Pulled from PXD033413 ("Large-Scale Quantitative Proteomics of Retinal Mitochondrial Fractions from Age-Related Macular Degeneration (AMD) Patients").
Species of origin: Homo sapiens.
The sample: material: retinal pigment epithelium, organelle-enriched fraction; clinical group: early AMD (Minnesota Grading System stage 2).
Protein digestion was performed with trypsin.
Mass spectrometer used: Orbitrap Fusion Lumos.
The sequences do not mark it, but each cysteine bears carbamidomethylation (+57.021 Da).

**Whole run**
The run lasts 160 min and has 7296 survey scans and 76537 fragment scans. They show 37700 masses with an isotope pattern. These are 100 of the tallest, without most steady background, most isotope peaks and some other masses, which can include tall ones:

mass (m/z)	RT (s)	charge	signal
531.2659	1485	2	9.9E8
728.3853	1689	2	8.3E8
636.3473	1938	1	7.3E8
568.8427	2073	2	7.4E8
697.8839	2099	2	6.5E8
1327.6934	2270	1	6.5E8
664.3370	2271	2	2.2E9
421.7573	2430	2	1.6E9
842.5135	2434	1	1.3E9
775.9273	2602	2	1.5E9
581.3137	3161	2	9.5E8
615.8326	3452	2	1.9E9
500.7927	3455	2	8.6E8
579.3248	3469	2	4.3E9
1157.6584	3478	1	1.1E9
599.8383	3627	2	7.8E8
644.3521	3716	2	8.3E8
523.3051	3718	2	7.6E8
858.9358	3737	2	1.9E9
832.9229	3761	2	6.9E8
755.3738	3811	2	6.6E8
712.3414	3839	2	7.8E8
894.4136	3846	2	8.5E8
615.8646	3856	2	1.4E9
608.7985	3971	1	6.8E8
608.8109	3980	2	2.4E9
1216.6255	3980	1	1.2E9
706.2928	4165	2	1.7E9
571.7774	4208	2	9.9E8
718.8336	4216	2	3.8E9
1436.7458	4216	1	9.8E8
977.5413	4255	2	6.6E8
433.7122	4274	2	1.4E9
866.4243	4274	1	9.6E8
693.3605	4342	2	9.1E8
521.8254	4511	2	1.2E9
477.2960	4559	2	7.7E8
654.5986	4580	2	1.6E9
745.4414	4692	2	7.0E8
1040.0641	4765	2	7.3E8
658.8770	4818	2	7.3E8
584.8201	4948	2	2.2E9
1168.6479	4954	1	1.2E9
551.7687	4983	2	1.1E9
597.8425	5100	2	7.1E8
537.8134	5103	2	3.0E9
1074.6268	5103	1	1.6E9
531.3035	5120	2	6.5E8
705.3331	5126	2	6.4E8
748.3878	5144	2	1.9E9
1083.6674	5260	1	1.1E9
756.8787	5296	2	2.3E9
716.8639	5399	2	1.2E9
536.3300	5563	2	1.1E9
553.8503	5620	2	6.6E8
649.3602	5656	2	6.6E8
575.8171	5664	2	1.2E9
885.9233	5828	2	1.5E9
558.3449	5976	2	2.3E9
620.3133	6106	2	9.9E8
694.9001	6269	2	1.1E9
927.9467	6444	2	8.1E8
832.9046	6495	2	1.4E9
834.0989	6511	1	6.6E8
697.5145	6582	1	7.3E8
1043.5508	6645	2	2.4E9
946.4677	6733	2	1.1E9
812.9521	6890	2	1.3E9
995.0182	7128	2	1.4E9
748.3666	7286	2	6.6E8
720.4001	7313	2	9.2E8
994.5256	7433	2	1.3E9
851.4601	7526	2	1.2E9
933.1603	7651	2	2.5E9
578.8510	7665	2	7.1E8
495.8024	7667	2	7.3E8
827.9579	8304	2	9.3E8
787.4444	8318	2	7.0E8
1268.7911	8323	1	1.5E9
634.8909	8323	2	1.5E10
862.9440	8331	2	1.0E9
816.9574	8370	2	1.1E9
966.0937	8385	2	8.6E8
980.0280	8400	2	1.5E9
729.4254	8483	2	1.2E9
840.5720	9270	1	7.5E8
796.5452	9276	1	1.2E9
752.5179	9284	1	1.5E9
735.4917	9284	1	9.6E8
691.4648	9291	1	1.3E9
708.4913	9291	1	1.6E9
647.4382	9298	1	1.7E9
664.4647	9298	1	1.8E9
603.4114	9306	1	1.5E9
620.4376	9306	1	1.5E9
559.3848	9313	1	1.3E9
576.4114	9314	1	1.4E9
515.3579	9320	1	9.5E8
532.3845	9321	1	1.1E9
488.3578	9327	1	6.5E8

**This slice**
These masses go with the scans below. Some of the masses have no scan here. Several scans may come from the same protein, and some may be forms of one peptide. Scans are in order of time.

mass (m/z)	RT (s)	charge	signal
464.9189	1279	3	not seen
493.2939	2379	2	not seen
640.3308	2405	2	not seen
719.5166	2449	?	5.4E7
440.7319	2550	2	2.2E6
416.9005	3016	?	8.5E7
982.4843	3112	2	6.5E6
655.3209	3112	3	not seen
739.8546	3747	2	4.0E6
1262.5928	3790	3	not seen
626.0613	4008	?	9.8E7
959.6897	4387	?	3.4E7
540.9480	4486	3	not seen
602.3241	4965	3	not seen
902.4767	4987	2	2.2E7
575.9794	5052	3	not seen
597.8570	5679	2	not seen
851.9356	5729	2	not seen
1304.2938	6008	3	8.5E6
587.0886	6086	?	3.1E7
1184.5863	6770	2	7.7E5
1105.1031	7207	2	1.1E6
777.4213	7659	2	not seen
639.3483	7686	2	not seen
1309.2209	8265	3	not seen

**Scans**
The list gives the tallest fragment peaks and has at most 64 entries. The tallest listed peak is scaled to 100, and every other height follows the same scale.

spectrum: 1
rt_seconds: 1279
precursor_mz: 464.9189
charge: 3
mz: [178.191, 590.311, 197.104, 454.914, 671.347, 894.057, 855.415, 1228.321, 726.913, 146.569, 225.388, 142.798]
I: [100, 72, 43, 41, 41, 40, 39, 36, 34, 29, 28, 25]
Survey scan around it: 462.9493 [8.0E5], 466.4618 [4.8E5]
Ranking: {"GRPARPSPSPTGGR": 0.60}
From: Centrosomal protein CCDC61 (CCDC61, Q9Y6R9), if the peptide is right
Matched peaks:
y12(2+): 590.311
b2-NH3: 197.104
y7: 671.347
y9: 855.415

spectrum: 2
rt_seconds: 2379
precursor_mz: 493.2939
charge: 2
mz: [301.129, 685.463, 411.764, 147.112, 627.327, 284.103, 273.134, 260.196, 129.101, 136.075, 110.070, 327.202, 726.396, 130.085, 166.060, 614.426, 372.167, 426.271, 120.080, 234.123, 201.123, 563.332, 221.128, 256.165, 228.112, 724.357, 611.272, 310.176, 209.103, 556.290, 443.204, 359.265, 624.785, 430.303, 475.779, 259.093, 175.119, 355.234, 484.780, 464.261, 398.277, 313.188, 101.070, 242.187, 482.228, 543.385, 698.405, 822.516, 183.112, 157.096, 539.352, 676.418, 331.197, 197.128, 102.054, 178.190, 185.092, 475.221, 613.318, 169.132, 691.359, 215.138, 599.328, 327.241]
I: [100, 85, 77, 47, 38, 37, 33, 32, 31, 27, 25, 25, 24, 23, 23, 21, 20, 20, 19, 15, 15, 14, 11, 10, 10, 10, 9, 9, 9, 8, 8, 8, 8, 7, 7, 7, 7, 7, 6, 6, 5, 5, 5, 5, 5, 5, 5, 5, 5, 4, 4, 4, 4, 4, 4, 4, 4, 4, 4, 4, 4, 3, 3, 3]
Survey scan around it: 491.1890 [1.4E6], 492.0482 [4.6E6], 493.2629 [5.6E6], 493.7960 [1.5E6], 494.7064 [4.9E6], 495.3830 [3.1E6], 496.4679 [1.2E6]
Ranking: {"YHAALAVLK": 0.99}
From: Peroxisomal membrane protein 4 (PXMP4, Q9Y6I8)
Matched peaks:
b2: 301.129
y7: 685.463
y8(2+): 411.764
y1: 147.112
b6: 627.327
a2: 273.134
y2: 260.196
y1-H2O: 129.101
Imm-Y: 136.075
Imm-H: 110.070
int. AALA: 327.202
b7: 726.396
y1-NH3: 130.085
y6: 614.426
b3: 372.167
int. AAL: 256.165
int. HA: 209.103
b5: 556.290
b4: 443.204
y3: 359.265
y4: 430.303
int. ALAV: 355.234
precursor-NH3(2+): 484.780
y2-H2O: 242.187
y5: 543.385
y8: 822.516
a6: 599.328

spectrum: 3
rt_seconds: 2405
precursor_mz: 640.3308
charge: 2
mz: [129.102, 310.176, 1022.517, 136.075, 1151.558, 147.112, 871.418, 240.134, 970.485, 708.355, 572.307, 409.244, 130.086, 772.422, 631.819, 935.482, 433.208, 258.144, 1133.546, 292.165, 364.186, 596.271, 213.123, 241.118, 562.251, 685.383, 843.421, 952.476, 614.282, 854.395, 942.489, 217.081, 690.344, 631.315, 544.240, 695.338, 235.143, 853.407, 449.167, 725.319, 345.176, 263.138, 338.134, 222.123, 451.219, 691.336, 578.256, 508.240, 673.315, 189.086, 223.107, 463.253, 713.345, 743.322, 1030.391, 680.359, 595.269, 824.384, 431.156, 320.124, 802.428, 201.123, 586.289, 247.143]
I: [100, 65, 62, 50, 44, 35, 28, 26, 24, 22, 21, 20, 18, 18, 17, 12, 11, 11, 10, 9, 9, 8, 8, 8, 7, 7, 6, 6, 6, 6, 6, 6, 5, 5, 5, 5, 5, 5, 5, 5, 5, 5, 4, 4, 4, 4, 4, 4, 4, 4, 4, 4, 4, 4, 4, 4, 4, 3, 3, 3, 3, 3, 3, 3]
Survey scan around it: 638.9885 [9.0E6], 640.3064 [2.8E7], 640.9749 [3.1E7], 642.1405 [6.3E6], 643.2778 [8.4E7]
Ranking: {"KESYSIYVYK": 0.99}
From: Histone H2B type 1-J (H2BC11, P06899) (or a close relative)
Matched peaks:
y1-H2O: 129.102
y2: 310.176
y8: 1022.517
Imm-Y: 136.075
y9: 1151.558
y1: 147.112
b7: 871.418
b2-H2O: 240.134
b8: 970.485
b6: 708.355
y4: 572.307
y3: 409.244
y1-NH3: 130.086
y6: 772.422
precursor-NH3(2+): 631.819
y7: 935.482
b2: 258.144
b9: 1133.546
y2-H2O: 292.165
int. YSI: 364.186
b2-NH3: 241.118
y5: 685.383
a7: 843.421
b8-H2O: 952.476
b7-NH3: 854.395
a8: 942.489
int. ES: 217.081
b6-H2O: 690.344
int. YV-CO: 235.143
b7-H2O: 853.407
b3: 345.176
int. YV: 263.138
int. SYS: 338.134
int. SYSI: 451.219
b4: 508.240
int. ES-CO: 189.086
int. SIYV: 463.253
a6: 680.359
b5: 595.269
int. SYS-H2O: 320.124
int. SI: 201.123

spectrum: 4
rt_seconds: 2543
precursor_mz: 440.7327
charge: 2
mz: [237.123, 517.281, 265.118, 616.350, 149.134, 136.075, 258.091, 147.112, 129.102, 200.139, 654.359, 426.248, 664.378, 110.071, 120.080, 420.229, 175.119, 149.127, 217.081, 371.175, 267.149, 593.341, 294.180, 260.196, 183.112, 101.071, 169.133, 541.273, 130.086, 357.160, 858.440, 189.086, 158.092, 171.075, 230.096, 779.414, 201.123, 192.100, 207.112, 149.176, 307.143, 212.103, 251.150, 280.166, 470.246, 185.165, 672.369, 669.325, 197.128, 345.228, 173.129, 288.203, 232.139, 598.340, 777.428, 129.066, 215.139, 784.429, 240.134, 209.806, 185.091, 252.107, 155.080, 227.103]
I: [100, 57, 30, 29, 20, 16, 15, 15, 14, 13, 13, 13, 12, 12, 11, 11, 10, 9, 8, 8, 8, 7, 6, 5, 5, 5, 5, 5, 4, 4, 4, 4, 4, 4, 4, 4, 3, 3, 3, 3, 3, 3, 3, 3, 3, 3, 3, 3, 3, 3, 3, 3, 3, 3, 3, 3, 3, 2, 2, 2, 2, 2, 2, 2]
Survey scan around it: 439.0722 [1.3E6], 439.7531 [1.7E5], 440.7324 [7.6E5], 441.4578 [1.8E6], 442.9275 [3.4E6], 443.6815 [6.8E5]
Ranking: {"TYVPCLK": 0.99}
From: Large ribosomal subunit protein uL24m (MRPL24, Q96A35)
Matched peaks:
a2: 237.123
y4: 517.281
b2: 265.118
y5: 616.350
Imm-Y: 136.075
int. PC: 258.091
y1: 147.112
y1-H2O: 129.102
y3: 420.229
int. PCL: 371.175
y2: 260.196
int. VP-CO: 169.133
y1-NH3: 130.086
int. VPC: 357.160
int. PC-CO: 230.096
y6: 779.414
int. VPCL: 470.246
int. VP: 197.128

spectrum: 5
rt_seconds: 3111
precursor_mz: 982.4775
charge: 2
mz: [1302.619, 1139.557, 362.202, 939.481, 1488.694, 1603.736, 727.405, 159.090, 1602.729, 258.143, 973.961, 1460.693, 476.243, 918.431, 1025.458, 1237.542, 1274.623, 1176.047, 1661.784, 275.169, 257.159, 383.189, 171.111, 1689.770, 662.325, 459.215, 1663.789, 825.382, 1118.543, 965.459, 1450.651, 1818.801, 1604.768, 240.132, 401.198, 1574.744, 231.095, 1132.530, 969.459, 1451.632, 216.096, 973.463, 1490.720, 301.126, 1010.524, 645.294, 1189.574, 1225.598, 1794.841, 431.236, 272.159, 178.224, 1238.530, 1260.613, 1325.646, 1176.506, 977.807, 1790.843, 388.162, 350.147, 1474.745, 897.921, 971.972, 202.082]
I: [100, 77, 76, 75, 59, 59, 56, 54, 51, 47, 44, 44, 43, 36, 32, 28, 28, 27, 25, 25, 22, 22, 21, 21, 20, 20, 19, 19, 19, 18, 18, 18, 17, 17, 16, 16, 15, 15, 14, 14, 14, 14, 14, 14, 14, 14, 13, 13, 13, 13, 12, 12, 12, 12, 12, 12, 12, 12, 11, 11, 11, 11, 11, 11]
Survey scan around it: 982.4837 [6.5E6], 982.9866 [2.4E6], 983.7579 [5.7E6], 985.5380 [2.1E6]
Ranking: {"AVTELGRPDAEYWNSQK": 0.99}
From: HLA class II histocompatibility antigen, DRB1 beta chain (HLA-DRB1, P01911) (or a close relative)
Matched peaks:
b12: 1302.619
b11: 1139.557
y3: 362.202
b9: 939.481
b13: 1488.694
b14 iso1: 1603.736
b7: 727.405
Imm-W: 159.090
b14: 1602.729
y2-NH3: 258.143
precursor-NH3(2+): 973.961
y4: 476.243
y8: 1025.458
y10: 1237.542
a12: 1274.623
a15: 1661.784
y2: 275.169
y2-H2O: 257.159
b4-H2O: 383.189
b2: 171.111
b15: 1689.770
y5: 662.325
y4-NH3: 459.215
y6: 825.382
y12: 1450.651
b4: 401.198
a14: 1574.744
int. TE: 231.095
int. SQ: 216.096
precursor-H2O(2+): 973.463
int. WN: 301.126
b10: 1010.524
y5-NH3: 645.294
b3: 272.159
int. YW: 350.147
int. NS: 202.082

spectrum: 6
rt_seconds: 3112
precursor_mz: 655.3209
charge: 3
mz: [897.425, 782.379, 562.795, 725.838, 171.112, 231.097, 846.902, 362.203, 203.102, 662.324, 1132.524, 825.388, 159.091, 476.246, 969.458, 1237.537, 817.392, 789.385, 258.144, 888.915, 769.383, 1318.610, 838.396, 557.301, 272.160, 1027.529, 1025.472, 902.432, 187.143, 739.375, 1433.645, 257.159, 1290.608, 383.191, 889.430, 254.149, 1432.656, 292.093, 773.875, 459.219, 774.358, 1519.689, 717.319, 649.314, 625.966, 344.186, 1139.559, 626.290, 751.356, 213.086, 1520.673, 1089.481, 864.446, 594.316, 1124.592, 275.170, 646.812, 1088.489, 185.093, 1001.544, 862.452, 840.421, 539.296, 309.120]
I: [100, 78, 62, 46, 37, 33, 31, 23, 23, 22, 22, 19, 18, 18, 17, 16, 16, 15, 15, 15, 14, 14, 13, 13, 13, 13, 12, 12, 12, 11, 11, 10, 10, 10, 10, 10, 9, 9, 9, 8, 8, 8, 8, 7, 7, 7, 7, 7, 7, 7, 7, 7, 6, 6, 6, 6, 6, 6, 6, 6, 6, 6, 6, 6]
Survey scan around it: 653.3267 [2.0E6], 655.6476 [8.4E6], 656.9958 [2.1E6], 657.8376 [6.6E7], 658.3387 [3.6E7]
Same neutral mass as scan 5, at another charge and at about the same time. The peaks in common include scan 5's b11, y2, y3, y4, y5, y6, y8 and y10.
Ranking: {"AVTELGRPDAEYWNSQK": 0.99}
From: HLA class II histocompatibility antigen, DRB1 beta chain (HLA-DRB1, P01911) (or a close relative)
Matched peaks:
y15(2+): 897.425
y13(2+): 782.379
y12(2+): 725.838
b2: 171.112
int. TE: 231.097
y14(2+): 846.902
y3: 362.203
int. TE-CO: 203.102
y5: 662.324
y6: 825.388
Imm-W: 159.091
y4: 476.246
y10: 1237.537
y2-NH3: 258.144
y15-NH3(2+): 888.915
b3: 272.160
y8: 1025.472
y12-NH3: 1433.645
y2-H2O: 257.159
b4-H2O: 383.191
b3-H2O: 254.149
y12-H2O: 1432.656
y4-NH3: 459.219
y12-NH3(2+): 717.319
precursor-H2O(3+): 649.314
b11: 1139.559
int. PD: 213.086
y2: 275.170
int. PD-CO: 185.093

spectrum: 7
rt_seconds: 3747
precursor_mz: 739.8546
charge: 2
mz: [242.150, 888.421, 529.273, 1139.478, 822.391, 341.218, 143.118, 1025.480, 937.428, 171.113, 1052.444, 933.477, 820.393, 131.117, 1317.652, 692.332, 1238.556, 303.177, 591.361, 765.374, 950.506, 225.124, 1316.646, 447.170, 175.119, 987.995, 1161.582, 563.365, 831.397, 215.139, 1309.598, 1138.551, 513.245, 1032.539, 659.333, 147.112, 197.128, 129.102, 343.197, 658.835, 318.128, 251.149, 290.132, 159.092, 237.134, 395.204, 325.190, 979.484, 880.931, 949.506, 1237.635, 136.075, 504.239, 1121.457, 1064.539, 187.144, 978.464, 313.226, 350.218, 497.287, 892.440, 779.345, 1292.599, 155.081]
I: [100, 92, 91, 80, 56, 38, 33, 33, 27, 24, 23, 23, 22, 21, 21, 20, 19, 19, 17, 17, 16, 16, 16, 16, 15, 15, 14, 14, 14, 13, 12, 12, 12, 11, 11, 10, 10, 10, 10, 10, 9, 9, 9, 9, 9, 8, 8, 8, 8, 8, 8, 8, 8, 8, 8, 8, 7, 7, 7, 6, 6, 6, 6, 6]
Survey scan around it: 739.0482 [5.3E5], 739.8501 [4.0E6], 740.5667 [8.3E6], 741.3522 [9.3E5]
Ranking: {"WMEVIQGASSSAGR": 0.90}
From: FERM, ARHGEF and pleckstrin domain-containing protein 2 (FARP2, O94887)
Matched peaks:
y10: 933.477
y9: 820.393
y8: 692.332
y3: 303.177
b3: 447.170
y1: 175.119
y12: 1161.582
y11: 1032.539
b2: 318.128
a2: 290.132
Imm-W: 159.092

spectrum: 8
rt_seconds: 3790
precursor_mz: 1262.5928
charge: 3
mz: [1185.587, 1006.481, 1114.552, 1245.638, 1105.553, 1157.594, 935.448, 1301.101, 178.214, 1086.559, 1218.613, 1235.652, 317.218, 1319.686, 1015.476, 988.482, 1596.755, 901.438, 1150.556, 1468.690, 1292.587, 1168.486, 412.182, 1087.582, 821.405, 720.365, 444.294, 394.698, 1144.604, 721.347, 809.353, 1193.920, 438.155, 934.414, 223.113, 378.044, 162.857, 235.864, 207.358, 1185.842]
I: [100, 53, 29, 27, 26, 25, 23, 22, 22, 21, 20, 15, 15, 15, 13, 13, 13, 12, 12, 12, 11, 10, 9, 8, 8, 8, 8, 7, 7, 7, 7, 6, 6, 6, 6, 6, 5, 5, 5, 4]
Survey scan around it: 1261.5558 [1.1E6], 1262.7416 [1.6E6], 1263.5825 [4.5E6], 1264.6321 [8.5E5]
Ranking: {"STRPGSSDINVAPGEQGPDQEETNTLVANTSNSN[Deamidated]GLK": 0.85, "STRPGSSDINVAPGEQGPDQEETNTLVANTSN[Deamidated]SNGLK": 0.05}
The doubt is over which residue is modified.
From: Proton-coupled zinc antiporter SLC30A1 (SLC30A1, Q9Y6M5)
Matched peaks for the leading candidate:
b12: 1185.587
y10: 1006.481
b11: 1114.552
y11: 1105.553
a12: 1157.594
y9: 935.448
y25(2+): 1301.101
a11: 1086.559
y12: 1218.613
y3: 317.218
y13: 1319.686
b10: 1015.476
y10-H2O: 988.482
b16: 1596.755
b9: 901.438
y22-H2O(2+): 1150.556
b15: 1468.690
y25-NH3(2+): 1292.587
int. PGEQ: 412.182
y8: 821.405
y7: 720.365

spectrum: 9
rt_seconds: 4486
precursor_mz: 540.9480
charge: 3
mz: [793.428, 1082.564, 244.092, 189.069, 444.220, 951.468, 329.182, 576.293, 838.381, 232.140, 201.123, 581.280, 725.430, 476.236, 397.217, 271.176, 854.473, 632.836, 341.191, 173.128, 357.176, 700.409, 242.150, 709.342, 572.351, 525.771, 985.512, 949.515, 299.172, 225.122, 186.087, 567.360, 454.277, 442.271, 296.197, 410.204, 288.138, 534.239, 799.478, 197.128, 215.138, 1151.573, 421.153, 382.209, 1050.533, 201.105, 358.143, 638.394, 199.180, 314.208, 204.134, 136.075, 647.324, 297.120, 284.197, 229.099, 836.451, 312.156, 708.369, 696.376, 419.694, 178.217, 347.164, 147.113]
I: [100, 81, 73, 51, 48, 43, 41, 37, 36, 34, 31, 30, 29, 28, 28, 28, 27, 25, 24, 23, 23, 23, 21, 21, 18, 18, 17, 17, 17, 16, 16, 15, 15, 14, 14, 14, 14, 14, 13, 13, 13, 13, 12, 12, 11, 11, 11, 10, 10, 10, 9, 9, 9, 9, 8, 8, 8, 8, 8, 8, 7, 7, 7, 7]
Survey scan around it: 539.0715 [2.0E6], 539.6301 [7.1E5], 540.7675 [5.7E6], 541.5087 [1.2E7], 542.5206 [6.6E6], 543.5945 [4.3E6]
Ranking: {"AGDIITVLEQHPDGR": 0.99}
From: Caskin-1 (CASKIN1, Q8WXD9)
Matched peaks:
b3: 244.092
y4: 444.220
y8: 951.468
a4: 329.182
y10(2+): 576.293
y7: 838.381
y2: 232.140
y5: 581.280
y8(2+): 476.236
y11(2+): 632.836
b4: 357.176
y6: 709.342
y9(2+): 525.771
int. ITV-H2O: 296.197
y10: 1151.573
y9: 1050.533
int. ITV: 314.208
y7(2+): 419.694
y3: 347.164
Probable co-eluting peptide: MGVPYCIIK, 2+, precursor 540.78. Ions: y1 147.113, b2 189.069, b3 288.138, y5 696.376, y6 793.428, y8 949.515

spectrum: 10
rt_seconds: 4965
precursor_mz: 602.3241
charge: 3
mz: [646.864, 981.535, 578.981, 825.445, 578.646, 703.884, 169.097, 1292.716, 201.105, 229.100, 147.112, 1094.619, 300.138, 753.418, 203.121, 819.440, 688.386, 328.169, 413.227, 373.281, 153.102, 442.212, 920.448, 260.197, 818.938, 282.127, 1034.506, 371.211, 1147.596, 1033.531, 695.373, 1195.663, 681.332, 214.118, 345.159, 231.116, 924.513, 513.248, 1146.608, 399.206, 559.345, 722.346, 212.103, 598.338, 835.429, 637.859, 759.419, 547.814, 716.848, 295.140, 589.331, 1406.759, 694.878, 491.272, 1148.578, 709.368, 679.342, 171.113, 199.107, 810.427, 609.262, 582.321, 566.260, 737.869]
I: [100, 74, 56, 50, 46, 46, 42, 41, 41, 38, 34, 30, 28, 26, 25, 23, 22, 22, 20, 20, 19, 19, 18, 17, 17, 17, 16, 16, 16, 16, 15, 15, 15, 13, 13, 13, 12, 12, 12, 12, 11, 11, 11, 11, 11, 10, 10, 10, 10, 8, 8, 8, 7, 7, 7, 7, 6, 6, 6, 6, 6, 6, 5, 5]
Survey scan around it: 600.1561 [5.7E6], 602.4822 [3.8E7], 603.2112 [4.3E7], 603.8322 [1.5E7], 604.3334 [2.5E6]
Ranking: {"APMVNPTLGVHEADLLK": 0.99}
From: NAD(P) transhydrogenase, mitochondrial (NNT, Q13423)
Matched peaks:
y12(2+): 646.864
y9: 981.535
y16(3+) iso1: 578.981
y7: 825.445
y16(3+): 578.646
y13(2+): 703.884
b2: 169.097
y12: 1292.716
int. PM-CO: 201.105
int. PM: 229.100
y1: 147.112
y10: 1094.619
b3: 300.138
y14(2+): 753.418
int. MV-CO: 203.121
y15(2+) iso1: 819.440
y6: 688.386
int. PMV: 328.169
y7(2+): 413.227
y3: 373.281
int. PMVN: 442.212
y2: 260.197
y15(2+): 818.938
b3-H2O: 282.127
a4: 371.211
y13-NH3(2+): 695.373
y11: 1195.663
int. VN: 214.118
int. MVN: 345.159
int. MV: 231.116
y8: 924.513
b5: 513.248
b4: 399.206
y5: 559.345
int. NP: 212.103
y11(2+): 598.338
y12-H2O(2+): 637.859
y10(2+): 547.814
b14(2+): 716.848
y11-H2O(2+): 589.331
y13: 1406.759
y13-H2O(2+): 694.878
y9(2+): 491.272
int. LG: 171.113
int. PT: 199.107
y15-NH3(2+): 810.427

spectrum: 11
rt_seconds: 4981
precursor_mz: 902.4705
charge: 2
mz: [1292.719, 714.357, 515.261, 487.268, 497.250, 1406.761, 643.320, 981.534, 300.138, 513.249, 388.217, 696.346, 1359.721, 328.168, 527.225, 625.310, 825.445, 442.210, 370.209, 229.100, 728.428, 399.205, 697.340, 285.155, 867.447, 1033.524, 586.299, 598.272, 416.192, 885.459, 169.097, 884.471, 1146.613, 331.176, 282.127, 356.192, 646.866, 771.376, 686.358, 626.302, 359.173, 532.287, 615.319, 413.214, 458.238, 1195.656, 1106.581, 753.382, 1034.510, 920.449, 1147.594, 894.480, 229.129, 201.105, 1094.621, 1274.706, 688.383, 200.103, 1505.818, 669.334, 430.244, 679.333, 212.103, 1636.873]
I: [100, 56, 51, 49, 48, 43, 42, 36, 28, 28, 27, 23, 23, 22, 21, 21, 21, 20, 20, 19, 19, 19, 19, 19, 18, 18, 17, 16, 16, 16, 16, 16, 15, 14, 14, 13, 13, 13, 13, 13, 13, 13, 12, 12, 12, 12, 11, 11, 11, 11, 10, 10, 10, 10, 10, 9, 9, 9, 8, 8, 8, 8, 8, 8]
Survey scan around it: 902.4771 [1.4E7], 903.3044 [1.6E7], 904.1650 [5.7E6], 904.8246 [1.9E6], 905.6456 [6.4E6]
Ranking: unidentified

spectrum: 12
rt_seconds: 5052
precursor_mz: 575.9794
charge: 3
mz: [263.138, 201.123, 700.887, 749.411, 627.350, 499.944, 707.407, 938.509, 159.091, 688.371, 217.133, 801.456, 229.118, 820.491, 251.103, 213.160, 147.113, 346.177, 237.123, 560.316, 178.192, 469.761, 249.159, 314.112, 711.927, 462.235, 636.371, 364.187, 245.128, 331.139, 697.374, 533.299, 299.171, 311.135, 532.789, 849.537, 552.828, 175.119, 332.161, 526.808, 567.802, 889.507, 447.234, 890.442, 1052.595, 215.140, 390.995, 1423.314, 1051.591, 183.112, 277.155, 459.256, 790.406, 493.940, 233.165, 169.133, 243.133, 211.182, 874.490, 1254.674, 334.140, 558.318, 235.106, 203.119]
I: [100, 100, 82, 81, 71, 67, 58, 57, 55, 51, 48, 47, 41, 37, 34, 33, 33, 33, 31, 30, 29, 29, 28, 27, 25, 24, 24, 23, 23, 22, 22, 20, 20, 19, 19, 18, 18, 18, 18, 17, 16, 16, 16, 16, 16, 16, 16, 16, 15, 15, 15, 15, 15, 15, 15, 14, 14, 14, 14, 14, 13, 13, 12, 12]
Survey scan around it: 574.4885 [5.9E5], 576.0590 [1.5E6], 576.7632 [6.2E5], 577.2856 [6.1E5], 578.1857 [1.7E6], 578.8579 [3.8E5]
Ranking: {"VEPFTTLHIQLQSGR": 0.99}
From: Neurobeachin-like protein 1 (NBEAL1, Q6ZS30)
Matched peaks:
a2: 201.123
y12(2+): 700.887
y13(2+): 749.411
y11(2+): 627.350
y13(3+): 499.944
y8: 938.509
y6: 688.371
y7: 801.456
b2: 229.118
int. PFT: 346.177
y5: 560.316
y8(2+): 469.761
y1: 175.119
y4: 447.234
y9 iso1: 1052.595
y9: 1051.591

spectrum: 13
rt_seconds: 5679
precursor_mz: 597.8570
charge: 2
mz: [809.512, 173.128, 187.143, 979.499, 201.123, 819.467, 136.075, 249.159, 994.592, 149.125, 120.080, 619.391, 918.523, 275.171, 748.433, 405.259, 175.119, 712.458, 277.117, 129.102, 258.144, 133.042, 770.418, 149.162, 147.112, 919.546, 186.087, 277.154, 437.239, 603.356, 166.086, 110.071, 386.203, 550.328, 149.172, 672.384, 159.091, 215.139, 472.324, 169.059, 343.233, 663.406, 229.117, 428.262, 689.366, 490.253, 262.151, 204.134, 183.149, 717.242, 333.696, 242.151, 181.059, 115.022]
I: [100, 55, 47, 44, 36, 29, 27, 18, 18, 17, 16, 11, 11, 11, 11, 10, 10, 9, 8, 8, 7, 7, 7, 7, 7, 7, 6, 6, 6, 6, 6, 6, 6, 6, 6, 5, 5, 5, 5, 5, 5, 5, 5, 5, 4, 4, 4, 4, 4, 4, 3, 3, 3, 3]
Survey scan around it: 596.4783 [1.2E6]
Ranking: {"SLGQPPLELLK": 0.99}
From: Neurobeachin-like protein 1 (NBEAL1, Q6ZS30)
Matched peaks:
y7: 809.512
a2: 173.128
b2: 201.123
y9: 994.592
y7(2+): 405.259
y6: 712.458
y1-H2O: 129.102
b3: 258.144
y1: 147.112
int. PPLE: 437.239
b4: 386.203
int. PPLELL: 663.406

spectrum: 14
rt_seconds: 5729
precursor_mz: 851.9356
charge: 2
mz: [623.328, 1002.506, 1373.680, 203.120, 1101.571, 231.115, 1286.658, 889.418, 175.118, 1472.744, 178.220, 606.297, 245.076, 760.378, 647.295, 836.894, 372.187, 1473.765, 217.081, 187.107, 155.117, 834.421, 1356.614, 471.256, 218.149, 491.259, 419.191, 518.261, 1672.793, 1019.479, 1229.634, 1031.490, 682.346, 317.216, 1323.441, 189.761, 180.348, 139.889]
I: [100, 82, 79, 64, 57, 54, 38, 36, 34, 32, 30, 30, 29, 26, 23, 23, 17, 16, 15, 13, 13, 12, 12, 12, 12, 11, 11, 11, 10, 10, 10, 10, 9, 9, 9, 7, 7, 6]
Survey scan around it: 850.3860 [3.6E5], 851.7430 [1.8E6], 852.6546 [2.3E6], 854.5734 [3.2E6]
Ranking: {"VMVSGQVLELEVEDR": 0.99}
From: Centrosomal protein CCDC61 (CCDC61, Q9Y6R9)
Matched peaks:
y8: 1002.506
y12: 1373.680
a2: 203.120
y9: 1101.571
b2: 231.115
y11: 1286.658
y7: 889.418
y1: 175.118
y13: 1472.744
int. ED: 245.076
y6: 760.378
y5: 647.295
int. VSGQ: 372.187
int. ED-CO: 217.081
int. VS: 187.107
y3: 419.191
y4: 518.261
y10: 1229.634

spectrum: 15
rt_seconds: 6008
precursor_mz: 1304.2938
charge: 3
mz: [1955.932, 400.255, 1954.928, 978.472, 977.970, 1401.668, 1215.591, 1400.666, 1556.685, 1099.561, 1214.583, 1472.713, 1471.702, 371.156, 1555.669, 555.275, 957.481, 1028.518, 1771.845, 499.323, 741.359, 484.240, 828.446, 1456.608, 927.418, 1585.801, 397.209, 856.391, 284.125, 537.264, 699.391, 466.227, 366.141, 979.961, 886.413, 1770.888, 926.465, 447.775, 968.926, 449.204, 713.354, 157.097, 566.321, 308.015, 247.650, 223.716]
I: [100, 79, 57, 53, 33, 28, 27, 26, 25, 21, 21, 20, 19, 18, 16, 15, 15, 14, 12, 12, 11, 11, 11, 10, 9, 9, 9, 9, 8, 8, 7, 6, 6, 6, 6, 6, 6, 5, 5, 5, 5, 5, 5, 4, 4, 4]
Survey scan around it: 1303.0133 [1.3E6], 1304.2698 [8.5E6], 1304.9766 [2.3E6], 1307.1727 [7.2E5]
Ranking: not identified

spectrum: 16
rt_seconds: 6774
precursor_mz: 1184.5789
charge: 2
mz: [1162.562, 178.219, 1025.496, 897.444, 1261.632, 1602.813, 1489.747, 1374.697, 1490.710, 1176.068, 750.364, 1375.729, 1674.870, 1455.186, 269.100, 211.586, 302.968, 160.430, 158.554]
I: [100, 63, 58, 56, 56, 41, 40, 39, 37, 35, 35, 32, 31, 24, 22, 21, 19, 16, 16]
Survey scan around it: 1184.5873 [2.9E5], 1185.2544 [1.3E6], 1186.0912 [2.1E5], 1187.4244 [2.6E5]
Ranking: {"NTYSQTALDIVHQFTTSQASR": 0.90}
From: Caskin-1 (CASKIN1, Q8WXD9)
Matched peaks:
y10: 1162.562
y9: 1025.496
y8: 897.444
y11: 1261.632
y14: 1602.813
y13: 1489.747
y12: 1374.697
precursor-NH3(2+): 1176.068
y7: 750.364

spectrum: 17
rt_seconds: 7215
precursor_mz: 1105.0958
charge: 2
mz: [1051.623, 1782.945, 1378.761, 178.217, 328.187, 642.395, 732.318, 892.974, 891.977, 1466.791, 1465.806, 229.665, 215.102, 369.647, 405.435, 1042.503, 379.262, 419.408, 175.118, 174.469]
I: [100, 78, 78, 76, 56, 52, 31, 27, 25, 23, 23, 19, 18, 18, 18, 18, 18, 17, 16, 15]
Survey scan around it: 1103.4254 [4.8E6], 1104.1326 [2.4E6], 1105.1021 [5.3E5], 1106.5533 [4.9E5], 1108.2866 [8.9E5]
Ranking: {"VDLVPGYSPTEPNVVPVSALR": 0.90}
From: Putative GTP-binding protein 6 (GTPBP6, O43824)
Matched peaks:
y10: 1051.623
y17: 1782.945
y13: 1378.761
b3: 328.187
y6: 642.395
y17(2+): 891.977
y14: 1465.806
b2: 215.102
y1: 175.118

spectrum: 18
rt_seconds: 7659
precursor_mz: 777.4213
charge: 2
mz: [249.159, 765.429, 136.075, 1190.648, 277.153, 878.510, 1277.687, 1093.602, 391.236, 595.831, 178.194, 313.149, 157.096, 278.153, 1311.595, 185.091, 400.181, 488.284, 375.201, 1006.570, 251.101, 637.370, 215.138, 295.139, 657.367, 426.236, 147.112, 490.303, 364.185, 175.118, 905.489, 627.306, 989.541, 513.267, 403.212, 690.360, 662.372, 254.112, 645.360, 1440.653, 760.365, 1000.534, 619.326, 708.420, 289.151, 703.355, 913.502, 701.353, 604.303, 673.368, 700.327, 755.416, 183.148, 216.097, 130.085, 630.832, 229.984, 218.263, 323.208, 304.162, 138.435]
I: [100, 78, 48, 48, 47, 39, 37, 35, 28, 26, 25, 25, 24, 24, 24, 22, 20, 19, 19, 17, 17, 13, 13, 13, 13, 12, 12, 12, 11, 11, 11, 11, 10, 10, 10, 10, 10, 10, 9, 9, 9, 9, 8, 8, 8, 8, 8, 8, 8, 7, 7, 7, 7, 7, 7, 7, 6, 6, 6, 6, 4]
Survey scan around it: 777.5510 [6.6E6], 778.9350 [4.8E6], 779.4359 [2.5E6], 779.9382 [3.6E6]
Ranking: {"LYSPSQIGAFVLMK": 0.99}
From: Stress-70 protein, mitochondrial (HSPA9, P38646)
Matched peaks:
a2: 249.159
y7: 765.429
Imm-Y: 136.075
y11: 1190.648
b2: 277.153
y8: 878.510
y12: 1277.687
y10: 1093.602
y3: 391.236
y11(2+): 595.831
int. PSQ: 313.149
int. SP-CO: 157.096
y2: 278.153
int. SP: 185.091
int. SPSQ: 400.181
int. GAFV: 375.201
y9: 1006.570
int. YS: 251.101
y5: 637.370
int. PSQ-H2O: 295.139
int. PSQI: 426.236
y1: 147.112
y4: 490.303
b3: 364.185
y9-NH3: 989.541
int. SQ: 216.097
y1-NH3: 130.085
y12-NH3(2+): 630.832

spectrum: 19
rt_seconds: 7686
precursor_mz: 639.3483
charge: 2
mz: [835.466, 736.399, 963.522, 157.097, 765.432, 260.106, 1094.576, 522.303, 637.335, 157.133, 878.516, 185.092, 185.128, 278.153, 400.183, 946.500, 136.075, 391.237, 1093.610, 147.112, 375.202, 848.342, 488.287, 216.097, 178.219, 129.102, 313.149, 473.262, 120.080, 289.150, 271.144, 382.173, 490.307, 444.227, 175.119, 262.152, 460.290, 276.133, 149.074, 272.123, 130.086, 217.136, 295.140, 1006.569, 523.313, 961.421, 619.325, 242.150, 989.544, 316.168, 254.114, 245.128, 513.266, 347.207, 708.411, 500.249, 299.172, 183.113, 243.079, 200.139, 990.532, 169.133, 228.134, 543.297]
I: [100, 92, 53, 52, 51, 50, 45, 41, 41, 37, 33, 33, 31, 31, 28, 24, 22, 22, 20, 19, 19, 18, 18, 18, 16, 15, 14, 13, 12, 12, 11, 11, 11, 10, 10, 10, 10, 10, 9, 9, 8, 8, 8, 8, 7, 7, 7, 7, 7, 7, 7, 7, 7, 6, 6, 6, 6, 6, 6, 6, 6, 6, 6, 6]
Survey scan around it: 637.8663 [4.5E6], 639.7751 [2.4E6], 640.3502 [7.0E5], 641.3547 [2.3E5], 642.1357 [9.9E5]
Against scan 18, this peptide measures about 276.15 Da lighter. The peaks in common include that scan's y1, y2, y3, y4, y7, y8, y9 and y10.
Ranking: {"SPSQIGAFVLMK": 0.99}
From: Stress-70 protein, mitochondrial (HSPA9, P38646)
Matched peaks:
a2: 157.097
y7: 765.432
y8: 878.516
b2: 185.092
y2: 278.153
b4: 400.183
y3: 391.237
y10: 1093.610
y1: 147.112
int. GAFV: 375.202
y1-H2O: 129.102
int. PSQ: 313.149
Imm-F: 120.080
b4-H2O: 382.173
y4: 490.307
int. GAF: 276.133
b3: 272.123
y1-NH3: 130.086
int. PSQ-H2O: 295.140
y9: 1006.569
int. IGA: 242.150
y9-NH3: 989.544
b3-H2O: 254.114
b5: 513.266
y6: 708.411
int. QIG: 299.172

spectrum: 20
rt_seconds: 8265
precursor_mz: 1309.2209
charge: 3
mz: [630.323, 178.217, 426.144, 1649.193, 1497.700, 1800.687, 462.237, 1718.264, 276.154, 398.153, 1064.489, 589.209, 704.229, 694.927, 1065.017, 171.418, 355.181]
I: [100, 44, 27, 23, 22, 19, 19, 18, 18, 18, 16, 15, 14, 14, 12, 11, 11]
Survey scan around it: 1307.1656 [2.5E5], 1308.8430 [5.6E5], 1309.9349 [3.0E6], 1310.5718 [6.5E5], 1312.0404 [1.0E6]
Ranking: {"[Acetyl]-MDHYDSQQTNDYMQPEEDWDRDLLLDPAWEK": 0.60}
From: Alpha-actinin-1 (ACTN1, P12814), if the peptide is right
Matched peaks:
y5: 630.323
b3: 426.144
y3: 462.237
y2: 276.154
a3: 398.153
b4: 589.209
b5: 704.229

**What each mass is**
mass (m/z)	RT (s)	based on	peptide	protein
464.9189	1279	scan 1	GRPARPSPSPTGGR (uncertain)	CCDC61, if the peptide is right
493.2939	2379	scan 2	YHAALAVLK	PXMP4
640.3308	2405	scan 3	KESYSIYVYK	H2BC11 (or a close relative)
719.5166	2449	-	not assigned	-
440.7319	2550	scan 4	TYVPCLK	MRPL24
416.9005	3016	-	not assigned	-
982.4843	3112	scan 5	AVTELGRPDAEYWNSQK	HLA-DRB1 (or a close relative)
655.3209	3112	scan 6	AVTELGRPDAEYWNSQK	HLA-DRB1 (or a close relative)
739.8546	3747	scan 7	WMEVIQGASSSAGR	FARP2
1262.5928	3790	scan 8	STRPGSSDINVAPGEQGPDQEETNTLVANTSNSN[Deamidated]GLK (site uncertain)	SLC30A1
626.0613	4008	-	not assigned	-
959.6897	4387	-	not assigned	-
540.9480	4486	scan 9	AGDIITVLEQHPDGR	CASKIN1
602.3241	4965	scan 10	APMVNPTLGVHEADLLK	NNT
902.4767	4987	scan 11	not assigned	-
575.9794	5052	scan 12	VEPFTTLHIQLQSGR	NBEAL1
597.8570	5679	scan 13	SLGQPPLELLK	NBEAL1
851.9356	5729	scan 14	VMVSGQVLELEVEDR	CCDC61
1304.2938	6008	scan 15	not assigned	-
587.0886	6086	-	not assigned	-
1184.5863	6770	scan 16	NTYSQTALDIVHQFTTSQASR	CASKIN1
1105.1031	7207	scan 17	VDLVPGYSPTEPNVVPVSALR	GTPBP6
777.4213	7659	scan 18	LYSPSQIGAFVLMK	HSPA9
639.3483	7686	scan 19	SPSQIGAFVLMK	HSPA9
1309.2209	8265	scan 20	[Acetyl]-MDHYDSQQTNDYMQPEEDWDRDLLLDPAWEK (uncertain)	ACTN1, if the peptide is right

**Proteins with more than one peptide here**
- Scans 9 and 16: 2 peptides of Caskin-1 (CASKIN1, Q8WXD9). These scans cover residues 251-271 and 305-319 of its 1431 residues.
- Scans 12 and 13: 2 peptides of Neurobeachin-like protein 1 (NBEAL1, Q6ZS30). These scans cover residues 412-422 and 2112-2126 of its 2694 residues.
- Scans 18 and 19: 2 peptides of Stress-70 protein, mitochondrial (HSPA9, P38646). These scans cover residues 160-173 of its 679 residues.